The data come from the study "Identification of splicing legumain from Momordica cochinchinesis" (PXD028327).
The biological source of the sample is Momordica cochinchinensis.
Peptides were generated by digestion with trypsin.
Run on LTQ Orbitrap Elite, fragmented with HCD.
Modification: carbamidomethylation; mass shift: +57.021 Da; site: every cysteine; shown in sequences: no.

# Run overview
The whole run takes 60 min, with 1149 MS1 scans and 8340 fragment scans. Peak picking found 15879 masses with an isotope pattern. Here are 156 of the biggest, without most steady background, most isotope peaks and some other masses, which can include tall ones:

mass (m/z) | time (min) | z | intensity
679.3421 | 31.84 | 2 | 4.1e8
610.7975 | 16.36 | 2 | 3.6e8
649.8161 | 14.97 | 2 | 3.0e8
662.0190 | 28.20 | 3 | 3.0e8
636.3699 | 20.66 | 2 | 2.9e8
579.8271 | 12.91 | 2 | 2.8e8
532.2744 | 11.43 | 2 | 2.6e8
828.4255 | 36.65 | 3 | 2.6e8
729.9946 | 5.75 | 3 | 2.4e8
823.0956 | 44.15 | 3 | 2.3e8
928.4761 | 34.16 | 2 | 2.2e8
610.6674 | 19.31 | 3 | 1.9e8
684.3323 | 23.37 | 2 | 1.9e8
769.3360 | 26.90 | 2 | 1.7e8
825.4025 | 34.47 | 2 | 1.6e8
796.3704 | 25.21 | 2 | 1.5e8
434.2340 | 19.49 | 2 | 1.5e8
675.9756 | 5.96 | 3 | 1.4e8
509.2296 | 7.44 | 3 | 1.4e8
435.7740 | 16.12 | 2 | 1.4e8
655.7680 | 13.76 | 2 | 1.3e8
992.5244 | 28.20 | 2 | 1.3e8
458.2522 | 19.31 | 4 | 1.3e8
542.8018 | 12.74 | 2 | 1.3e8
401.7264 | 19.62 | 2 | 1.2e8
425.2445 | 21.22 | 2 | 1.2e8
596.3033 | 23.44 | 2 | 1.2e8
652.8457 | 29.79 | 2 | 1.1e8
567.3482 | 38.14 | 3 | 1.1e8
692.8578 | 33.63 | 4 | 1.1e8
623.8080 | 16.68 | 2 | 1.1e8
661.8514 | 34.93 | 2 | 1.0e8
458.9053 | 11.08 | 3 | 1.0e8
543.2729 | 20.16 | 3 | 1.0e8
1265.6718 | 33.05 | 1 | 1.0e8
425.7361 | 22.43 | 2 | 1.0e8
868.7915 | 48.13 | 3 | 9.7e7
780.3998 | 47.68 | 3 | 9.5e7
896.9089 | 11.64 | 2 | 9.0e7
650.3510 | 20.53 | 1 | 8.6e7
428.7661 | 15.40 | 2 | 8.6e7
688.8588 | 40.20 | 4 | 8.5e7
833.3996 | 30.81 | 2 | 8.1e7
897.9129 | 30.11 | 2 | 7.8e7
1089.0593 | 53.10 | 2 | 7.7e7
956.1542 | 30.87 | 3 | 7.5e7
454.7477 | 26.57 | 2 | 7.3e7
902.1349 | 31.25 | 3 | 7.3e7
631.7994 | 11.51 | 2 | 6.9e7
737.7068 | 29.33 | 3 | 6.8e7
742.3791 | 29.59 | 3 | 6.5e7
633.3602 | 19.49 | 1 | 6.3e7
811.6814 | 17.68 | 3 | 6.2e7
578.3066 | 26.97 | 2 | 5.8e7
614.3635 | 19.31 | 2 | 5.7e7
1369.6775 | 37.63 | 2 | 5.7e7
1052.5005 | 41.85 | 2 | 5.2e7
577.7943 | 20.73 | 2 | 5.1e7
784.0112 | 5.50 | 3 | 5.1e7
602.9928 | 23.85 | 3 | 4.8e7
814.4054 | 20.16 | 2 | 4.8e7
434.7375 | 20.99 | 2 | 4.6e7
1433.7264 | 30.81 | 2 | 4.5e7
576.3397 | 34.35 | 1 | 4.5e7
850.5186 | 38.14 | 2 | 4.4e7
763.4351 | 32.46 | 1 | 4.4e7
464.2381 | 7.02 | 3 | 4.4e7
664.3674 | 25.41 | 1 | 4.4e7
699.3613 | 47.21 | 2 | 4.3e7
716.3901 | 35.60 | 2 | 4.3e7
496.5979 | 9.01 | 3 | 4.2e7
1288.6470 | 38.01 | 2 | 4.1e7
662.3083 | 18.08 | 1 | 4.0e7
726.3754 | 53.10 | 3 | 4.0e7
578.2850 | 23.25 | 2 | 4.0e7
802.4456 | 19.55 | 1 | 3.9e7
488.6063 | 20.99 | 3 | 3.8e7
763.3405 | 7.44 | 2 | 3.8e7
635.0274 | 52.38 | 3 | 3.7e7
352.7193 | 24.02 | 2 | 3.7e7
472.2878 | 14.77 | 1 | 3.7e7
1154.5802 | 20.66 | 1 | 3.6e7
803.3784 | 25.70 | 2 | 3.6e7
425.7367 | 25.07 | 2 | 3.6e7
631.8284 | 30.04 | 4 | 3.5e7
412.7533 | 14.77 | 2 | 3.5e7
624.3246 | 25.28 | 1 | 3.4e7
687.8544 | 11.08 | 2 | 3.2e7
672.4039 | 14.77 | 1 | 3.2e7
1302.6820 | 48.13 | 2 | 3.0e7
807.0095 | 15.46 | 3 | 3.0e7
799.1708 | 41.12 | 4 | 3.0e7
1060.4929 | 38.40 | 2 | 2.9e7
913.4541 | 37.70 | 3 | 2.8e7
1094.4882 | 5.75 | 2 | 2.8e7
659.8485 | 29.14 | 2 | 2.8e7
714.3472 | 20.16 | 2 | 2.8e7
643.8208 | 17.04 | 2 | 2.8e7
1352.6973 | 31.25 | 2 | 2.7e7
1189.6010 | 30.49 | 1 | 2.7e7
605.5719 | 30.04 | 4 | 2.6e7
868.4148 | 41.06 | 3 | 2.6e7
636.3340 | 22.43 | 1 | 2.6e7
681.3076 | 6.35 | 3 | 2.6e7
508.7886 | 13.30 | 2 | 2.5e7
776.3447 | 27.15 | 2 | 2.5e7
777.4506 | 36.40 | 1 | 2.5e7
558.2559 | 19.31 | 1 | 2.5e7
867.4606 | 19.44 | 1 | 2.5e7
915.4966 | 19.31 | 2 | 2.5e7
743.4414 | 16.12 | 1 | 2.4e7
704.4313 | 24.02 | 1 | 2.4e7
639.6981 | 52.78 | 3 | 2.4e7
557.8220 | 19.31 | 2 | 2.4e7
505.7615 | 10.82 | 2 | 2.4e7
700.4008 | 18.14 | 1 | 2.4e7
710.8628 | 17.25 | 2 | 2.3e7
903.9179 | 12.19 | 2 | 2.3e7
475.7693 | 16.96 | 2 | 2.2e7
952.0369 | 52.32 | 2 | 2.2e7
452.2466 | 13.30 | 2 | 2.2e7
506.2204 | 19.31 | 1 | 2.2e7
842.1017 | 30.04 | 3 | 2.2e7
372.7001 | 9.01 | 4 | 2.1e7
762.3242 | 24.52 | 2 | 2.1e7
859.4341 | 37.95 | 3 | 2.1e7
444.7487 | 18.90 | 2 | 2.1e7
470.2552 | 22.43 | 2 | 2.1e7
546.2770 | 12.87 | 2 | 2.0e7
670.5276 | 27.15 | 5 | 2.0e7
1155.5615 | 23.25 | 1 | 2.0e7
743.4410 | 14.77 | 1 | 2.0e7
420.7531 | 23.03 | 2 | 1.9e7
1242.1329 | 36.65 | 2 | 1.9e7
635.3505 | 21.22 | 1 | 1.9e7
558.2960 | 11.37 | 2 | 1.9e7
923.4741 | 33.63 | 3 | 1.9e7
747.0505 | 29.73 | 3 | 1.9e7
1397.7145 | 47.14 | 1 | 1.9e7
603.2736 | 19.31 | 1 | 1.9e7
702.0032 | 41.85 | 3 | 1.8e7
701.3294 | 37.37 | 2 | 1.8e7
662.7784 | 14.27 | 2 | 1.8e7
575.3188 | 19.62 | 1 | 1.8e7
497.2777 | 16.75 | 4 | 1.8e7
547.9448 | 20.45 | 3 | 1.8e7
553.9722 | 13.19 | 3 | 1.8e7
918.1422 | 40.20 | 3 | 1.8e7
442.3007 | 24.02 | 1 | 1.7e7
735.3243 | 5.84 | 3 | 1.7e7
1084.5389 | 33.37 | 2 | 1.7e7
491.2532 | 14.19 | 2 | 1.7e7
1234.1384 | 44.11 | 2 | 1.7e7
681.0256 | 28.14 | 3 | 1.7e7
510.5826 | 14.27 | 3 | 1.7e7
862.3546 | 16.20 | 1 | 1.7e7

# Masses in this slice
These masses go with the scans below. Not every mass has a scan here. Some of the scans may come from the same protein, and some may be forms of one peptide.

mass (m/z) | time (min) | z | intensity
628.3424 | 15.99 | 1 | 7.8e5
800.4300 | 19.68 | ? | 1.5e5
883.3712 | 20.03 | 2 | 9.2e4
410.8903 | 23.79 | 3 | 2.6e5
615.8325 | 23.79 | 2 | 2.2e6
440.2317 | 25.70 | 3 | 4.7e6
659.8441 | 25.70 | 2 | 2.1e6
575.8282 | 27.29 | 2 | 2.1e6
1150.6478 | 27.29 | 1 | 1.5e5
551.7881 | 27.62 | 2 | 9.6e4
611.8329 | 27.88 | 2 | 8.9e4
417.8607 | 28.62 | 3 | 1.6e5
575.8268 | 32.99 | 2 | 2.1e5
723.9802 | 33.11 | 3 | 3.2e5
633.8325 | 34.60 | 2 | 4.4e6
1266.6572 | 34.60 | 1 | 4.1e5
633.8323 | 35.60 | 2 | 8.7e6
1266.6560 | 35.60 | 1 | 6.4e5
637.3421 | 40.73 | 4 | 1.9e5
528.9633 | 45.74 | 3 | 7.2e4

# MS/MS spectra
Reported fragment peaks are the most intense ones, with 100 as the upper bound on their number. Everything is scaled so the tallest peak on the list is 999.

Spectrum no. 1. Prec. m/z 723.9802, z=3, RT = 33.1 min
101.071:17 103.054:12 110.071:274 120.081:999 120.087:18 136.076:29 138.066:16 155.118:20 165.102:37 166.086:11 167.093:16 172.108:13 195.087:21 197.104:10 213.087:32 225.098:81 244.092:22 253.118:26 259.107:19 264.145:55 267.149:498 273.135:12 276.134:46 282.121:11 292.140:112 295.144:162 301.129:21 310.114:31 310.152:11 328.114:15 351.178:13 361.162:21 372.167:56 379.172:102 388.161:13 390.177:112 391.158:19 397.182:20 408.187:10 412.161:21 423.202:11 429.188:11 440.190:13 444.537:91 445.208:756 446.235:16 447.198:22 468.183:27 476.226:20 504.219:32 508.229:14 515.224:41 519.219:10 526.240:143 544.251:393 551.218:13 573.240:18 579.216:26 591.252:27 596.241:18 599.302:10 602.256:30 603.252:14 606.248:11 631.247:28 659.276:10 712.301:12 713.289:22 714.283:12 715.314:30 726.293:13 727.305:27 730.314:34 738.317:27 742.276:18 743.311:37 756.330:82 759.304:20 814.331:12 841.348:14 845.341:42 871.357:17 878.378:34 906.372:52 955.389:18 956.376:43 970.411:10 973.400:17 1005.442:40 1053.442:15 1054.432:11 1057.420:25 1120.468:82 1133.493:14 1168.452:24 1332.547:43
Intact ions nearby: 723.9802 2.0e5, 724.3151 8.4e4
Best hit: FFFQDQSHYVDPDPGHSF
Assignment confidence: 99%
Source protein: Non-specific phospholipase C2 (LOC111020792, A0A6J1DGA9, Momordica charantia)
Peak labels: 166.09 [y1]; 253.12 [y2]; 390.18 [y3]; 447.20 [y4]; 544.25 [y5]; 659.28 [y6]; 756.33 [y7]; 871.36 [y8]; 1133.49 [y10]; 295.14 [b2]; 372.17 [y3-H2O]; 429.19 [y4-H2O]; 526.24 [y5-H2O]; 738.32 [y7-H2O]; 267.15 [a2]; 167.09 [int GH-CO]; 195.09 [int GH]; 197.10 [int SH-CO]; 213.09 [int DP]; 225.10 [int SH]; 244.09 [int QD]; 273.14 [int HY-CO]; 276.13 [int FQ]; 282.12 [int GHS]; 292.14 [int PGH]; 301.13 [int HY]; 328.11 [int DPD]; 379.17 [int PGHS]; 388.16 [int SHY]; 391.16 [int FQD]; 423.20 [int FFQ]; 468.18 [int DQSH]; 504.22 [int PDPGH]; 515.22 [int HYVD]; 519.22 [int FQDQ]; 591.25 [int PDPGHS]; 101.07 [Q immonium]; 110.07 [H immonium]; 120.08 [F immonium]; 136.08 [Y immonium]

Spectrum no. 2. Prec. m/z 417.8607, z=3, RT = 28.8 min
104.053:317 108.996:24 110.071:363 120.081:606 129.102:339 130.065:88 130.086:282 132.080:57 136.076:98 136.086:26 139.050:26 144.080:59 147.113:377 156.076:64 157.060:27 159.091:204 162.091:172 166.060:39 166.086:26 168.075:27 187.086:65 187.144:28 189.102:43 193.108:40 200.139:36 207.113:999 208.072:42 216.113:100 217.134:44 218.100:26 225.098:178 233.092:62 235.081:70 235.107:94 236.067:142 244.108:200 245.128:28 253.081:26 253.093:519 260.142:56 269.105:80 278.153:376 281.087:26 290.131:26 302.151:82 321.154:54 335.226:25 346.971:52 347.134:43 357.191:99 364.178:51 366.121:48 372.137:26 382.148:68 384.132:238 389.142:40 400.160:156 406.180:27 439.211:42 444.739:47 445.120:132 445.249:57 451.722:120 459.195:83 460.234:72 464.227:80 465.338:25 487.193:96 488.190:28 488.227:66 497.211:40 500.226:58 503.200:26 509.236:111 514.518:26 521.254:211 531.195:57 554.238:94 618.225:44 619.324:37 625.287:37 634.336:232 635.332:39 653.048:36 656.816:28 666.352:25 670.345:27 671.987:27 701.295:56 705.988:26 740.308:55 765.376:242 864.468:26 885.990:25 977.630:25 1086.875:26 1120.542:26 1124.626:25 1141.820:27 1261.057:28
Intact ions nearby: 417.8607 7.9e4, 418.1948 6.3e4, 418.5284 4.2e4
Best hit: SFDHMIGWMK
Assignment confidence: 50%
Lower-ranked matches: SFDHMLGWMK 50%
Mass alone cannot separate the I and L versions.
Source protein: Non-specific phospholipase C2 (LOC111020792, A0A6J1DGA9, Momordica charantia)
Peak labels, assuming the first: 147.11 [y1]; 278.15 [y2]; 464.23 [y3]; 521.25 [y4]; 634.34 [y5]; 765.38 [y6]; 451.72 [y7^2]; 509.24 [y8^2]; 235.11 [b2]; 487.19 [b4]; 129.10 [y1-H2O]; 130.09 [y1-NH3]; 260.14 [y2-H2O]; 500.23 [y8-H2O^2]; 207.11 [a2]; 459.20 [a4]; 216.11 [int GW-CO]; 225.10 [int DH-CO]; 244.11 [int GW]; 253.09 [int DH]; 269.11 [int HM]; 302.15 [int MIG]; 357.19 [int IGW]; 384.13 [int DHM]; 400.16 [int FDH]; 439.21 [int HMIG]; 104.05 [M immonium]; 110.07 [H immonium]; 120.08 [F immonium]; 159.09 [W immonium]

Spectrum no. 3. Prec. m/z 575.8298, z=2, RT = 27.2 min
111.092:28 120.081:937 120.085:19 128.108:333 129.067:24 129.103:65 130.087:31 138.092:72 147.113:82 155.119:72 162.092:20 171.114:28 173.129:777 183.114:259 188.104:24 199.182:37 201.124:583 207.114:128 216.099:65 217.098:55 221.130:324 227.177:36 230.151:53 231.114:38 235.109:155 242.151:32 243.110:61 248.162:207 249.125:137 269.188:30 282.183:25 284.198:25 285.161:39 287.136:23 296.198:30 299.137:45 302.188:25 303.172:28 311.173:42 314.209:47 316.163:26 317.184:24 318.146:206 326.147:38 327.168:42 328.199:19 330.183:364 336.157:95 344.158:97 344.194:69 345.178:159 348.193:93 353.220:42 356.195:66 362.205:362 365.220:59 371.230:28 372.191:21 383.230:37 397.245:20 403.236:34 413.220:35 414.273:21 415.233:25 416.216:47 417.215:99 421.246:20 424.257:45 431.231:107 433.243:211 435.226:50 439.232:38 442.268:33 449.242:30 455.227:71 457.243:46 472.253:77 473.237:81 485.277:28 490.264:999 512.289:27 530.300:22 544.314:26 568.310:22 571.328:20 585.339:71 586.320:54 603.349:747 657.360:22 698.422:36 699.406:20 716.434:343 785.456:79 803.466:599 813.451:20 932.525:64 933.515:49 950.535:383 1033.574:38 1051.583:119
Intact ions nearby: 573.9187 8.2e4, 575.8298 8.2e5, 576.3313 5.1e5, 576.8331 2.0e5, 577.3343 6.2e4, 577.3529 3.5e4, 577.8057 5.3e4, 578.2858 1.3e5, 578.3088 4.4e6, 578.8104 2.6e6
Best hit: VTFSLLGANTK
Assignment confidence: 99%
Source protein: Ribosome-inactivating protein momorcochin-S (P20655, Momordica cochinchinensis)
Peak labels: 147.11 [y1]; 248.16 [y2]; 362.21 [y3]; 433.24 [y4]; 490.26 [y5]; 603.35 [y6]; 716.43 [y7]; 803.47 [y8]; 950.54 [y9]; 1051.58 [y10]; 201.12 [b2]; 348.19 [b3]; 435.23 [b4]; 129.10 [y1-H2O]; 130.09 [y1-NH3]; 230.15 [y2-H2O]; 344.19 [y3-H2O]; 345.18 [y3-NH3]; 415.23 [y4-H2O]; 416.22 [y4-NH3]; 472.25 [y5-H2O]; 473.24 [y5-NH3]; 585.34 [y6-H2O]; 586.32 [y6-NH3]; 698.42 [y7-H2O]; 699.41 [y7-NH3]; 785.46 [y8-H2O]; 932.53 [y9-H2O]; 933.52 [y9-NH3]; 1033.57 [y10-H2O]; 183.11 [b2-H2O]; 330.18 [b3-H2O]; 417.22 [b4-H2O]; 530.30 [b5-H2O]; 173.13 [a2]; 129.07 [int GA]; 171.11 [int LG]; 188.10 [int NT-CO]; 199.18 [int LL-CO]; 207.11 [int FS-CO]; 216.10 [int NT]; 217.10 [int FS-H2O]; 221.13 [int TF-CO]; 227.18 [int LL]; 231.11 [int TF-H2O]; 235.11 [int FS]; 242.15 [int LGA]; 243.11 [int GAN]; 249.13 [int TF]; 284.20 [int LLG]; 287.14 [int ANT]; 296.20 [int SLL-H2O]; 314.21 [int SLL]; 318.15 [int TFS-H2O]; 336.16 [int TFS]; 344.16 [int GANT]; 356.20 [int LGAN]; 371.23 [int SLLG]; 449.24 [int TFSL]; 120.08 [F immonium]

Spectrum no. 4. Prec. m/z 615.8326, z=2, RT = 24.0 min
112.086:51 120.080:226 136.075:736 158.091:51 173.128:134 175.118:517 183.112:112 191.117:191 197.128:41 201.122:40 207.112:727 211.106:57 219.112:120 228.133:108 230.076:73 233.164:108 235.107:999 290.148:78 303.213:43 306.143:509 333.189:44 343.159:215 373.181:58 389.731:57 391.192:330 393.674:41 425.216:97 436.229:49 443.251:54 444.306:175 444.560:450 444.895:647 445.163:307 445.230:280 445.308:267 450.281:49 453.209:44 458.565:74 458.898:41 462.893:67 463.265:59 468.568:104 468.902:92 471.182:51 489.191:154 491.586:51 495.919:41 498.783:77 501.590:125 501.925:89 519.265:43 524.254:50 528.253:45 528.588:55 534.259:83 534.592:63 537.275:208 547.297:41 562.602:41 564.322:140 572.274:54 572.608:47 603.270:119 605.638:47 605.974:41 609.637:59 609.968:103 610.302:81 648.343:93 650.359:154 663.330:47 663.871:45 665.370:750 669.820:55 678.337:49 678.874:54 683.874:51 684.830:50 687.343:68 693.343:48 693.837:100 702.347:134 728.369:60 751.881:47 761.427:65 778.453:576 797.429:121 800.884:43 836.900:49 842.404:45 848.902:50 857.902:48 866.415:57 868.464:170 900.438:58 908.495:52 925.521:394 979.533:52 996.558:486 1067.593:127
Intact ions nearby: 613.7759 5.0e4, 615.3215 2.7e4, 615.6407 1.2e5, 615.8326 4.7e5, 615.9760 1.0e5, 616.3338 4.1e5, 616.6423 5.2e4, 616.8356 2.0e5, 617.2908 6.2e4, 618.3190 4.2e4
Best hit: YAAFITNFRK
Assignment confidence: 99%
Source protein: Ribosome-inactivating protein momorcochin-S (P20655, Momordica cochinchinensis)
Peak labels: 303.21 [y2]; 450.28 [y3]; 564.32 [y4]; 665.37 [y5]; 333.19 [y5^2]; 778.45 [y6]; 389.73 [y6^2]; 925.52 [y7]; 463.27 [y7^2]; 996.56 [y8]; 498.78 [y8^2]; 1067.59 [y9]; 235.11 [b2]; 306.14 [b3]; 453.21 [b4]; 547.30 [y4-NH3]; 648.34 [y5-NH3]; 761.43 [y6-NH3]; 908.50 [y7-NH3]; 979.53 [y8-NH3]; 207.11 [a2]; 425.22 [a4]; 191.12 [int AF-CO]; 219.11 [int AF]; 290.15 [int AAF]; 519.27 [int TNFR]; 112.09 [R-NH3 immonium]; 120.08 [F immonium]; 136.08 [Y immonium]

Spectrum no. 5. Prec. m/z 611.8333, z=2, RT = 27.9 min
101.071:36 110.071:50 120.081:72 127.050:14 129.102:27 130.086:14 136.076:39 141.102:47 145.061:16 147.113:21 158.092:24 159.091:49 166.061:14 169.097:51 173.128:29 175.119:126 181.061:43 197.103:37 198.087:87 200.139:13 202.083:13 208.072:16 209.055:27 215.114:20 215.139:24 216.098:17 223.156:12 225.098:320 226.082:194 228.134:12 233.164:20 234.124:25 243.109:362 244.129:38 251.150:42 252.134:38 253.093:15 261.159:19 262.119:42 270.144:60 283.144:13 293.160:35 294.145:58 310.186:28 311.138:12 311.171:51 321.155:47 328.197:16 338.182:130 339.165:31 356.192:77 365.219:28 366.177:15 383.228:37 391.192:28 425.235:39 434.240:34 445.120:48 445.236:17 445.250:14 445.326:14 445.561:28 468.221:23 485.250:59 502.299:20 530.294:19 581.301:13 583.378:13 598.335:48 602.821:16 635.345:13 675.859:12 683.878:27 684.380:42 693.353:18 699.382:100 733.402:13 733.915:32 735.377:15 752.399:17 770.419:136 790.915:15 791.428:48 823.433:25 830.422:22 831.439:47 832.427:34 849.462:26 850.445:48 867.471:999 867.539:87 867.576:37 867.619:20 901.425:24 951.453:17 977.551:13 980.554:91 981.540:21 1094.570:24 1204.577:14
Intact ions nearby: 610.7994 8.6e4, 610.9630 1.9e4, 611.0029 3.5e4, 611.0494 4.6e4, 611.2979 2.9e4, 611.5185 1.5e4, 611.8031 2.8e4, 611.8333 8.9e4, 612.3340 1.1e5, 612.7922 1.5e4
Best hit: QNIPATLFYR
Assignment confidence: 99%
Source protein: Non-specific phospholipase C2 (LOC111020792, A0A6J1DGA9, Momordica charantia)
Peak labels: 175.12 [y1]; 338.18 [y2]; 485.25 [y3]; 598.34 [y4]; 699.38 [y5]; 770.42 [y6]; 867.47 [y7]; 434.24 [y7^2]; 980.55 [y8]; 243.11 [b2]; 356.19 [b3]; 158.09 [y1-NH3]; 321.16 [y2-NH3]; 468.22 [y3-NH3]; 849.46 [y7-H2O]; 850.45 [y7-NH3]; 425.24 [y7-H2O^2]; 225.10 [b2-H2O]; 226.08 [b2-NH3]; 339.17 [b3-NH3]; 101.07 [a1]; 215.11 [a2]; 328.20 [a3]; 602.82 [p-H2O^2]; 141.10 [int PA-CO]; 169.10 [int PA]; 200.14 [int NI-CO]; 215.14 [int TL]; 228.13 [int NI]; 233.16 [int LF-CO]; 252.13 [int PAT-H2O]; 261.16 [int LF]; 270.14 [int PAT]; 283.14 [int FY-CO]; 311.14 [int FY]; 383.23 [int IPAT]; 530.29 [int PATLF]; 120.08 [F immonium]; 136.08 [Y immonium]

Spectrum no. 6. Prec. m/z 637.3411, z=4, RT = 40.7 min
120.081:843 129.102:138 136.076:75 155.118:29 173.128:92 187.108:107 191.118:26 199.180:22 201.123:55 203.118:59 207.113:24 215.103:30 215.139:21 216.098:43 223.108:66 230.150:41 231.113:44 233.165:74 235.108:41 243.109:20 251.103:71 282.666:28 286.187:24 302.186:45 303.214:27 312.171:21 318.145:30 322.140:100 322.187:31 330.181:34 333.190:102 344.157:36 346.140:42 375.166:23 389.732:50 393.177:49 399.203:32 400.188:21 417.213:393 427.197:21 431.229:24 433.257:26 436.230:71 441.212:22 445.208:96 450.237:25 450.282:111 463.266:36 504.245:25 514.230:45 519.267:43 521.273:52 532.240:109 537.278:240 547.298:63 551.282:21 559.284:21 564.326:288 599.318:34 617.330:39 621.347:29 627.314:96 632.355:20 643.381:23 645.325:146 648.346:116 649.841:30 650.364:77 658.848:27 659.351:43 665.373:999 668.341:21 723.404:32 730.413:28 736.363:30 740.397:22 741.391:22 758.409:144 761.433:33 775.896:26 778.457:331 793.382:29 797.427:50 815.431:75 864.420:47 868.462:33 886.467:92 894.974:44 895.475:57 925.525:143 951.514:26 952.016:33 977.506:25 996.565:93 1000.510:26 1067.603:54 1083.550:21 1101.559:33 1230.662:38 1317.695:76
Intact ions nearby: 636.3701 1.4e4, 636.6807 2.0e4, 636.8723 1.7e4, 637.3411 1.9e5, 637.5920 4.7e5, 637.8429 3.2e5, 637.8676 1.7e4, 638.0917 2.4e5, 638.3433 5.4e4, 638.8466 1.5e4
Relative to scan 4, this peptide measures about 1315.68 Da heavier. Shared peaks include scan 4's y5, y5^2, y6, y6^2, y7, y7^2, y8 and y9.
Best hit: DVT[Dehydrated]FSLLGANTKSYAAFITNFRK
Assignment confidence: 80%
Lower-ranked matches: something else 20%
Source protein: Ribosome-inactivating protein momorcochin-S (P20655, Momordica cochinchinensis), if the peptide is right
Peak labels: 303.21 [y2]; 450.28 [y3]; 564.33 [y4]; 282.67 [y4^2]; 665.37 [y5]; 333.19 [y5^2]; 778.46 [y6]; 389.73 [y6^2]; 925.53 [y7]; 463.27 [y7^2]; 996.57 [y8]; 1067.60 [y9]; 1230.66 [y10]; 1317.70 [y11]; 659.35 [y11^2]; 723.40 [y12^2]; 894.97 [y16^2]; 951.51 [y17^2]; 215.10 [b2]; 445.21 [b4]; 532.24 [b5]; 645.33 [b6]; 758.41 [b7]; 815.43 [b8]; 886.47 [b9]; 1000.51 [b10]; 1101.56 [b11]; 658.85 [b13^2]; 775.90 [b15^2]; 129.10 [y1-H2O]; 286.19 [y2-NH3]; 433.26 [y3-NH3]; 547.30 [y4-NH3]; 648.35 [y5-NH3]; 761.43 [y6-NH3]; 427.20 [b4-H2O]; 514.23 [b5-H2O]; 627.31 [b6-H2O]; 740.40 [b7-H2O]; 797.43 [b8-H2O]; 868.46 [b9-H2O]; 1083.55 [b11-H2O]; 649.84 [b13-H2O^2]; 187.11 [a2]; 417.21 [a4]; 504.25 [a5]; 617.33 [a6]; 730.41 [a7]; 173.13 [int SL-CO]; 201.12 [int SL]; 203.12 [int T[Dehydrated]F-CO]; 207.11 [int FS-CO]; 215.14 [int IT]; 216.10 [int NT]; 223.11 [int SY-CO]; 230.15 [int TK]; 231.11 [int T[Dehydrated]F]; 235.11 [int FS]; 243.11 [int GAN]; 251.10 [int SY]; 312.17 [int VT[Dehydrated]F-H2O]; 318.15 [int T[Dehydrated]FS]; 322.14 [int SYA]; 330.18 [int VT[Dehydrated]F]; 344.16 [int GANT]; 393.18 [int SYAA]; 431.23 [int T[Dehydrated]FSL]; 450.24 [int KSYA]; 519.27 [int TNFR]; 120.08 [F immonium]; 136.08 [Y immonium]; 895.48 [y16^2 13C]; 952.02 [y17^2 13C]

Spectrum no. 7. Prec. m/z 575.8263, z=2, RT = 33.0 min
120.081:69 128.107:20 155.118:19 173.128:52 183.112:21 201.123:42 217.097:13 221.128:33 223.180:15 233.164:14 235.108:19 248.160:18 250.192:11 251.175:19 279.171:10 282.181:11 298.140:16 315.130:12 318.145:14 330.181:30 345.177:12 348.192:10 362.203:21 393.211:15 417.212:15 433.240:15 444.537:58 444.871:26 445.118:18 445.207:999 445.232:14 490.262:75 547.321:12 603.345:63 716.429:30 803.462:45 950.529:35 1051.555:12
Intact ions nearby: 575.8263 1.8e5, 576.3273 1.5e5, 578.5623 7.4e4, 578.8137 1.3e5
The same precursor as scan 3, but 6 min later. Shared peaks include that scan's y2, y3, y4, y5, y6, y7, y8 and y9.
Best hit: VTFSLLGANTK
Assignment confidence: 99%
Source protein: Ribosome-inactivating protein momorcochin-S (P20655, Momordica cochinchinensis)
Peak labels: 248.16 [y2]; 362.20 [y3]; 433.24 [y4]; 490.26 [y5]; 603.35 [y6]; 716.43 [y7]; 803.46 [y8]; 950.53 [y9]; 201.12 [b2]; 348.19 [b3]; 345.18 [y3-NH3]; 183.11 [b2-H2O]; 330.18 [b3-H2O]; 417.21 [b4-H2O]; 173.13 [a2]; 120.08 [F immonium]

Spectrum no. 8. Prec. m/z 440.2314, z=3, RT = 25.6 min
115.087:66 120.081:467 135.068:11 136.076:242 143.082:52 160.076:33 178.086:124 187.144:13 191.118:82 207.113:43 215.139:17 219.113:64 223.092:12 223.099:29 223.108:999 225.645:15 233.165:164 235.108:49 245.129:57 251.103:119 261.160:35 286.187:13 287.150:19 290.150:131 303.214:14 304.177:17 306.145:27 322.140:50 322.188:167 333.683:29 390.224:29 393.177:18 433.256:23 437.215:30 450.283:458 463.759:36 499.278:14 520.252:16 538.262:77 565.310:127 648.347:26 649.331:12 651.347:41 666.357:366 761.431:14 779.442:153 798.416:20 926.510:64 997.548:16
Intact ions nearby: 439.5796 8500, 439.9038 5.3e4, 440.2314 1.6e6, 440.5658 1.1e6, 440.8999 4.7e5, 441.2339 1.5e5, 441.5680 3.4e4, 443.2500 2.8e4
Best hit: SYAAFITN[Deamidated]FRK
Assignment confidence: 99%
Source protein: Ribosome-inactivating protein momorcochin-S (P20655, Momordica cochinchinensis)
Peak labels: 303.21 [y2]; 450.28 [y3]; 225.65 [y3^2]; 565.31 [y4]; 666.36 [y5]; 333.68 [y5^2]; 779.44 [y6]; 390.22 [y6^2]; 926.51 [y7]; 463.76 [y7^2]; 997.55 [y8]; 499.28 [y8^2]; 251.10 [b2]; 322.14 [b3]; 393.18 [b4]; 286.19 [y2-NH3]; 433.26 [y3-NH3]; 648.35 [y5-H2O]; 649.33 [y5-NH3]; 761.43 [y6-H2O]; 223.11 [a2]; 115.09 [int AA-CO]; 143.08 [int AA]; 187.14 [int IT-CO]; 191.12 [int AF-CO]; 207.11 [int YA-CO]; 215.14 [int IT]; 219.11 [int AF]; 233.17 [int FI-CO]; 235.11 [int YA]; 261.16 [int FI]; 290.15 [int AAF]; 304.18 [int FR]; 306.15 [int YAA]; 520.25 [int TN[Deamidated]FR]; 120.08 [F immonium]; 136.08 [Y immonium]

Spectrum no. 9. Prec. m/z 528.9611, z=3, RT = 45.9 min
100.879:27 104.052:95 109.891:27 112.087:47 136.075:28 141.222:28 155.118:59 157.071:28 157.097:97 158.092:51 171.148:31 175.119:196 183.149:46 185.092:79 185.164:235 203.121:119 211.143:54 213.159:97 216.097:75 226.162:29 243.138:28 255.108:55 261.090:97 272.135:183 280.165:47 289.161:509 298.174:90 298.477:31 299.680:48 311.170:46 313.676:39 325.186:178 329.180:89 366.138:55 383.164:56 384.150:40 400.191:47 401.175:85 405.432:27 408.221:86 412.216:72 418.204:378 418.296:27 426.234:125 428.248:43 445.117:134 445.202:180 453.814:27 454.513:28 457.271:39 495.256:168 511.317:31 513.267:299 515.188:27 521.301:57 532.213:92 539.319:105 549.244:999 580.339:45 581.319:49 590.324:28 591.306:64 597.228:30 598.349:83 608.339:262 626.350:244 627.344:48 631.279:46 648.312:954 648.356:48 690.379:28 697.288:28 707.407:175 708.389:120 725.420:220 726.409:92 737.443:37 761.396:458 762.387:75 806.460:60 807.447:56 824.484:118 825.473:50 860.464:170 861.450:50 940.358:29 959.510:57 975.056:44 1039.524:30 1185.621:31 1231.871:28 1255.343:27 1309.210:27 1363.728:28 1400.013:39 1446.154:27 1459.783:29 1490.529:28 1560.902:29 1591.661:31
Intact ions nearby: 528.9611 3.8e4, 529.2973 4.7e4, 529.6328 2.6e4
Best hit: SPINTIVVLVMENR
Assignment confidence: 99%
Source protein: Non-specific phospholipase C2 (LOC111020792, A0A6J1DGA9, Momordica charantia)
Peak labels: 175.12 [y1]; 289.16 [y2]; 418.20 [y3]; 549.24 [y4]; 648.31 [y5]; 761.40 [y6]; 860.46 [y7]; 185.09 [b2]; 298.17 [b3]; 412.22 [b4]; 513.27 [b5]; 626.35 [b6]; 725.42 [b7]; 824.48 [b8]; 158.09 [y1-NH3]; 272.14 [y2-NH3]; 400.19 [y3-H2O]; 401.18 [y3-NH3]; 532.21 [y4-NH3]; 631.28 [y5-NH3]; 280.17 [b3-H2O]; 495.26 [b5-H2O]; 608.34 [b6-H2O]; 707.41 [b7-H2O]; 708.39 [b7-NH3]; 157.10 [a2]; 183.15 [int PI-CO]; 185.16 [int IV-CO]; 211.14 [int PI]; 213.16 [int IV]; 216.10 [int NT]; 261.09 [int ME]; 311.17 [int INT-H2O]; 325.19 [int PIN]; 329.18 [int INT]; 426.23 [int PINT]; 428.25 [int NTIV]; 539.32 [int PINTI]; 104.05 [M immonium]; 112.09 [R-NH3 immonium]

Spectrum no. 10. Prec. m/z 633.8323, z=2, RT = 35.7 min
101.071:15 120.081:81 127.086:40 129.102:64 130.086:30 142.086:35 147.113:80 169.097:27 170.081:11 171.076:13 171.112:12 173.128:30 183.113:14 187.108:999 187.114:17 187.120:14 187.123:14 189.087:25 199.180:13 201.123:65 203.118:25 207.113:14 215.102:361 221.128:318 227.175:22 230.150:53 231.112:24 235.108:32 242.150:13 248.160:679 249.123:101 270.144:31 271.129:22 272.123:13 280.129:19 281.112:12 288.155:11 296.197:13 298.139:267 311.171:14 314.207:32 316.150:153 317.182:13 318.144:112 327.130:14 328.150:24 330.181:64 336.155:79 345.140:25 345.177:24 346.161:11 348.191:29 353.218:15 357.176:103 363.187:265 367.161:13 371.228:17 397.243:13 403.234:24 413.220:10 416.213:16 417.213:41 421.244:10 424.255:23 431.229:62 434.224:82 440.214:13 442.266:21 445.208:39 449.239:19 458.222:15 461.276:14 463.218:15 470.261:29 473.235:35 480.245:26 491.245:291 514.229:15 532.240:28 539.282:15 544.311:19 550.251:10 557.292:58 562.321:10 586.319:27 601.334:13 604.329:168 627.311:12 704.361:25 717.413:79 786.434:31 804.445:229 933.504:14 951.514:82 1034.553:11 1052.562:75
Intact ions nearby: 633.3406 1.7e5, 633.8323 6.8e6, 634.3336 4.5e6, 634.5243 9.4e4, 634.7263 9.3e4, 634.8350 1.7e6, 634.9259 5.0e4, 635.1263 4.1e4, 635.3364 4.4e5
Best hit: DVTFSLLGAN[Deamidated]TK
Assignment confidence: 99%
Source protein: Ribosome-inactivating protein momorcochin-S (P20655, Momordica cochinchinensis)
Peak labels: 147.11 [y1]; 248.16 [y2]; 363.19 [y3]; 434.22 [y4]; 491.25 [y5]; 604.33 [y6]; 717.41 [y7]; 804.45 [y8]; 951.51 [y9]; 1052.56 [y10]; 215.10 [b2]; 316.15 [b3]; 463.22 [b4]; 550.25 [b5]; 129.10 [y1-H2O]; 130.09 [y1-NH3]; 230.15 [y2-H2O]; 345.18 [y3-H2O]; 346.16 [y3-NH3]; 416.21 [y4-H2O]; 473.24 [y5-H2O]; 586.32 [y6-H2O]; 786.43 [y8-H2O]; 933.50 [y9-H2O]; 1034.55 [y10-H2O]; 298.14 [b3-H2O]; 445.21 [b4-H2O]; 532.24 [b5-H2O]; 187.11 [a2]; 288.16 [a3]; 171.11 [int LG]; 173.13 [int VT-CO]; 183.11 [int VT-H2O]; 199.18 [int LL-CO]; 201.12 [int VT]; 207.11 [int FS-CO]; 221.13 [int TF-CO]; 227.18 [int LL]; 231.11 [int TF-H2O]; 235.11 [int FS]; 242.15 [int LGA]; 249.12 [int TF]; 296.20 [int SLL-H2O]; 314.21 [int SLL]; 318.14 [int TFS-H2O]; 330.18 [int VTF-H2O]; 336.16 [int TFS]; 345.14 [int GAN[Deamidated]T]; 348.19 [int VTF]; 357.18 [int LGAN[Deamidated]]; 371.23 [int SLLG]; 449.24 [int TFSL]; 461.28 [int FSLL]; 120.08 [F immonium]

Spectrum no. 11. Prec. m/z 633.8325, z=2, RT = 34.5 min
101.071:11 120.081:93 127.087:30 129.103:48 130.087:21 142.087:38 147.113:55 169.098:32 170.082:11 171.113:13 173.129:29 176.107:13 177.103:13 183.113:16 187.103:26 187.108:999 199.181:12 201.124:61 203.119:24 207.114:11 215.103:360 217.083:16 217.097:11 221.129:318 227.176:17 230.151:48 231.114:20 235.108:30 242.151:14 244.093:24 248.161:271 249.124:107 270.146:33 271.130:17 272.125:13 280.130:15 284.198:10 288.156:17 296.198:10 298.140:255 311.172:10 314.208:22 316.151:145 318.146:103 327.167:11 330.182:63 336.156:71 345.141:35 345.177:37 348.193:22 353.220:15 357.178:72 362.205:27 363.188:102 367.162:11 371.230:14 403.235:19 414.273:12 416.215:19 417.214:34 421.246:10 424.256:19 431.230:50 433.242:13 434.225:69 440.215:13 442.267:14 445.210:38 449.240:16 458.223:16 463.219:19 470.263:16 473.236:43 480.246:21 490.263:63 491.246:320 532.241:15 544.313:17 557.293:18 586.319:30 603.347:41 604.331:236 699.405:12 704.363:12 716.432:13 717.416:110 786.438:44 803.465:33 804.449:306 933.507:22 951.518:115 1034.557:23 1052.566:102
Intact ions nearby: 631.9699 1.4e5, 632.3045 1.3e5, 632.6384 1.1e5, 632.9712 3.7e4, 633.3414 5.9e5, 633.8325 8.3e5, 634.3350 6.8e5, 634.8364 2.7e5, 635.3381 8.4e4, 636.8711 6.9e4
Same precursor as scan 10. The peaks in common include scan 10's y3, y4, y5, y6, y7, y8, y9 and y10.
Best hit: DVTFSLLGAN[Deamidated]TK
Assignment confidence: 98%
Source protein: Ribosome-inactivating protein momorcochin-S (P20655, Momordica cochinchinensis)
Peak labels: 147.11 [y1]; 248.16 [y2]; 363.19 [y3]; 434.23 [y4]; 491.25 [y5]; 604.33 [y6]; 717.42 [y7]; 804.45 [y8]; 951.52 [y9]; 1052.57 [y10]; 215.10 [b2]; 316.15 [b3]; 463.22 [b4]; 129.10 [y1-H2O]; 130.09 [y1-NH3]; 230.15 [y2-H2O]; 345.18 [y3-H2O]; 416.22 [y4-H2O]; 473.24 [y5-H2O]; 586.32 [y6-H2O]; 699.41 [y7-H2O]; 786.44 [y8-H2O]; 933.51 [y9-H2O]; 1034.56 [y10-H2O]; 298.14 [b3-H2O]; 445.21 [b4-H2O]; 532.24 [b5-H2O]; 187.11 [a2]; 288.16 [a3]; 171.11 [int LG]; 173.13 [int VT-CO]; 183.11 [int VT-H2O]; 199.18 [int LL-CO]; 201.12 [int VT]; 207.11 [int FS-CO]; 217.08 [int N[Deamidated]T]; 217.10 [int FS-H2O]; 221.13 [int TF-CO]; 227.18 [int LL]; 231.11 [int TF-H2O]; 235.11 [int FS]; 242.15 [int LGA]; 244.09 [int GAN[Deamidated]]; 249.12 [int TF]; 284.20 [int LLG]; 296.20 [int SLL-H2O]; 314.21 [int SLL]; 318.15 [int TFS-H2O]; 330.18 [int VTF-H2O]; 336.16 [int TFS]; 345.14 [int GAN[Deamidated]T]; 348.19 [int VTF]; 357.18 [int LGAN[Deamidated]]; 371.23 [int SLLG]; 449.24 [int TFSL]; 120.08 [F immonium]

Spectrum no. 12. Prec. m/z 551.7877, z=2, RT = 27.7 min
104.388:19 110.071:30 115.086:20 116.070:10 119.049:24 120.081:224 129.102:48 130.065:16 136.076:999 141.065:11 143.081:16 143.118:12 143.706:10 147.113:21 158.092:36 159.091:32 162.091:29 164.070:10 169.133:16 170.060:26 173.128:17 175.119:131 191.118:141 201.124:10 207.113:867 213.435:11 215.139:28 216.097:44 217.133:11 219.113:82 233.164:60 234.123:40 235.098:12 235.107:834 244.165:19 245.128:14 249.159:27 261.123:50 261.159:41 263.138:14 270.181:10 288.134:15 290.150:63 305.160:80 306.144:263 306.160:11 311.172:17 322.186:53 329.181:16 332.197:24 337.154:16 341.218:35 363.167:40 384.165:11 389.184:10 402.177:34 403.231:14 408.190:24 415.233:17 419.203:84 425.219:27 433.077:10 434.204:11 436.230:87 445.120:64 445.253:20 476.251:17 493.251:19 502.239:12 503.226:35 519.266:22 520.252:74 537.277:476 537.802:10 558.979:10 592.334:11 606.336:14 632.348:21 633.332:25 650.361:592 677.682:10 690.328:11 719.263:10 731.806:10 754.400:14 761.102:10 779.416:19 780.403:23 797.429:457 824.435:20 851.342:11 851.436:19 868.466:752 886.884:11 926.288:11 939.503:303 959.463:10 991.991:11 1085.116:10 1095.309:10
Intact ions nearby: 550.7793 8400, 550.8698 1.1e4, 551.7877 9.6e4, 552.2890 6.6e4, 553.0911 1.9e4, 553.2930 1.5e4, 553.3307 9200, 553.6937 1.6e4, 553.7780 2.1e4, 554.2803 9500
Compared with scan 4, the neutral mass is about 128.09 Da lighter. Recurring here: that scan's b2 and b3. Moved by the same mass: scan 4's y2 to 175.12 (y1 here), y3 to 322.19 (y2 here), y4 to 436.23 (y3 here), y5 to 537.28 (y4 here), y6 to 650.36 (y5 here).
Best hit: YAAFITNFR
Assignment confidence: 99%
Source protein: Ribosome-inactivating protein momorcochin-S (P20655, Momordica cochinchinensis)
Peak labels: 175.12 [y1]; 322.19 [y2]; 436.23 [y3]; 537.28 [y4]; 650.36 [y5]; 797.43 [y6]; 868.47 [y7]; 939.50 [y8]; 235.11 [b2]; 306.14 [b3]; 158.09 [y1-NH3]; 305.16 [y2-NH3]; 419.20 [y3-NH3]; 519.27 [y4-H2O]; 520.25 [y4-NH3]; 632.35 [y5-H2O]; 633.33 [y5-NH3]; 779.42 [y6-H2O]; 780.40 [y6-NH3]; 851.44 [y7-NH3]; 288.13 [b3-H2O]; 207.11 [a2]; 115.09 [int AA-CO]; 143.08 [int AA]; 191.12 [int AF-CO]; 215.14 [int IT]; 216.10 [int TN]; 219.11 [int AF]; 233.16 [int FI-CO]; 261.16 [int FI]; 290.15 [int AAF]; 311.17 [int ITN-H2O]; 329.18 [int ITN]; 332.20 [int AFI]; 363.17 [int TNF]; 403.23 [int AAFI]; 476.25 [int FITN]; 120.08 [F immonium]; 136.08 [Y immonium]

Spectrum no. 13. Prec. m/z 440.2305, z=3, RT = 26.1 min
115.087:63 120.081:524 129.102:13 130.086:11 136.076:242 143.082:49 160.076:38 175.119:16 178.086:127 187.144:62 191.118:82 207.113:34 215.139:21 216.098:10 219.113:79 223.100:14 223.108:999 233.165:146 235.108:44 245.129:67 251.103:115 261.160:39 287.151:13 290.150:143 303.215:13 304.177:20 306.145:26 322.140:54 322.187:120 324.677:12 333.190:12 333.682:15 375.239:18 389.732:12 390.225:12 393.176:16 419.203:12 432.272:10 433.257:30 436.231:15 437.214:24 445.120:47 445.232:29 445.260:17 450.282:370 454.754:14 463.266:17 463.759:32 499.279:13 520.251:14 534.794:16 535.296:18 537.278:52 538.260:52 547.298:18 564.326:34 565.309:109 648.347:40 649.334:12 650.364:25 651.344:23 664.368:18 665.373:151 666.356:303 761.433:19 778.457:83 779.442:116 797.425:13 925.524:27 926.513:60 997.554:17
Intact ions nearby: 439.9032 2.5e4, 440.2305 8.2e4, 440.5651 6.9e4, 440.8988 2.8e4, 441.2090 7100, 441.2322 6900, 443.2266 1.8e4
The same precursor as scan 8. The peaks in common include that scan's y5, y5^2, y6, y6^2, y7, y7^2, y8 and y8^2.
Best hit: SYAAFITN[Deamidated]FRK
Assignment confidence: 99%
Source protein: Ribosome-inactivating protein momorcochin-S (P20655, Momordica cochinchinensis)
Peak labels: 303.22 [y2]; 450.28 [y3]; 565.31 [y4]; 666.36 [y5]; 333.68 [y5^2]; 779.44 [y6]; 390.23 [y6^2]; 926.51 [y7]; 463.76 [y7^2]; 997.55 [y8]; 499.28 [y8^2]; 534.79 [y9^2]; 251.10 [b2]; 322.14 [b3]; 393.18 [b4]; 129.10 [y1-H2O]; 130.09 [y1-NH3]; 432.27 [y3-H2O]; 433.26 [y3-NH3]; 547.30 [y4-H2O]; 648.35 [y5-H2O]; 649.33 [y5-NH3]; 324.68 [y5-H2O^2]; 761.43 [y6-H2O]; 454.75 [y7-H2O^2]; 223.11 [a2]; 115.09 [int AA-CO]; 143.08 [int AA]; 187.14 [int IT-CO]; 191.12 [int AF-CO]; 207.11 [int YA-CO]; 215.14 [int IT]; 219.11 [int AF]; 233.17 [int FI-CO]; 235.11 [int YA]; 261.16 [int FI]; 290.15 [int AAF]; 304.18 [int FR]; 306.15 [int YAA]; 419.20 [int N[Deamidated]FR]; 520.25 [int TN[Deamidated]FR]; 120.08 [F immonium]; 136.08 [Y immonium]; 535.30 [y9^2 13C]

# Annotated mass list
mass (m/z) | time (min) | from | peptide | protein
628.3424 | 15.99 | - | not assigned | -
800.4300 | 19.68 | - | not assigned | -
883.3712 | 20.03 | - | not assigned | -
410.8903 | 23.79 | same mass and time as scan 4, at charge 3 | YAAFITNFRK | Ribosome-inactivating protein momorcochin-S (P20655)
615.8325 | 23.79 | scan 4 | YAAFITNFRK | Ribosome-inactivating protein momorcochin-S (P20655)
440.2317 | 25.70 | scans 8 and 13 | SYAAFITN[Deamidated]FRK | Ribosome-inactivating protein momorcochin-S (P20655)
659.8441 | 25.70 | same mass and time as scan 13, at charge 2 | SYAAFITN[Deamidated]FRK | Ribosome-inactivating protein momorcochin-S (P20655)
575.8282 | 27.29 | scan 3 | VTFSLLGANTK | Ribosome-inactivating protein momorcochin-S (P20655)
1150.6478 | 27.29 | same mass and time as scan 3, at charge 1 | VTFSLLGANTK | Ribosome-inactivating protein momorcochin-S (P20655)
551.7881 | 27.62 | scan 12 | YAAFITNFR | Ribosome-inactivating protein momorcochin-S (P20655)
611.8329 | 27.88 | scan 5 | QNIPATLFYR | Non-specific phospholipase C2 (A0A6J1DGA9)
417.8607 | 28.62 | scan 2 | SFDHMIGWMK (I or L uncertain) | Non-specific phospholipase C2 (A0A6J1DGA9)
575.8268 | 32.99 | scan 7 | VTFSLLGANTK | Ribosome-inactivating protein momorcochin-S (P20655)
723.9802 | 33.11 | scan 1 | FFFQDQSHYVDPDPGHSF | Non-specific phospholipase C2 (A0A6J1DGA9)
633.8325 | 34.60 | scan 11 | DVTFSLLGAN[Deamidated]TK | Ribosome-inactivating protein momorcochin-S (P20655)
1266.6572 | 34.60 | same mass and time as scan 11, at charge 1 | DVTFSLLGAN[Deamidated]TK | Ribosome-inactivating protein momorcochin-S (P20655)
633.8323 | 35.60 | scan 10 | DVTFSLLGAN[Deamidated]TK | Ribosome-inactivating protein momorcochin-S (P20655)
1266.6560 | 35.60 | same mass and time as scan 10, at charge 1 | DVTFSLLGAN[Deamidated]TK | Ribosome-inactivating protein momorcochin-S (P20655)
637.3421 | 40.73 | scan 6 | DVT[Dehydrated]FSLLGANTKSYAAFITNFRK (uncertain) | Ribosome-inactivating protein momorcochin-S (P20655), if the peptide is right
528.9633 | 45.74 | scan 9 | SPINTIVVLVMENR | Non-specific phospholipase C2 (A0A6J1DGA9)

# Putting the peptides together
- Scans 1, 2, 5 and 9: 4 peptides of Non-specific phospholipase C2 (LOC111020792, A0A6J1DGA9, Momordica charantia). These scans cover residues 24-47, 74-91 and 212-221 of its 520 residues.
- Scans 3, 4, 7, 8, 10, 11, 12 and 13: 5 peptides of Ribosome-inactivating protein momorcochin-S (P20655, Momordica cochinchinensis). These scans cover residues 1-23 of its 30 residues. Scan 6 may belong here too.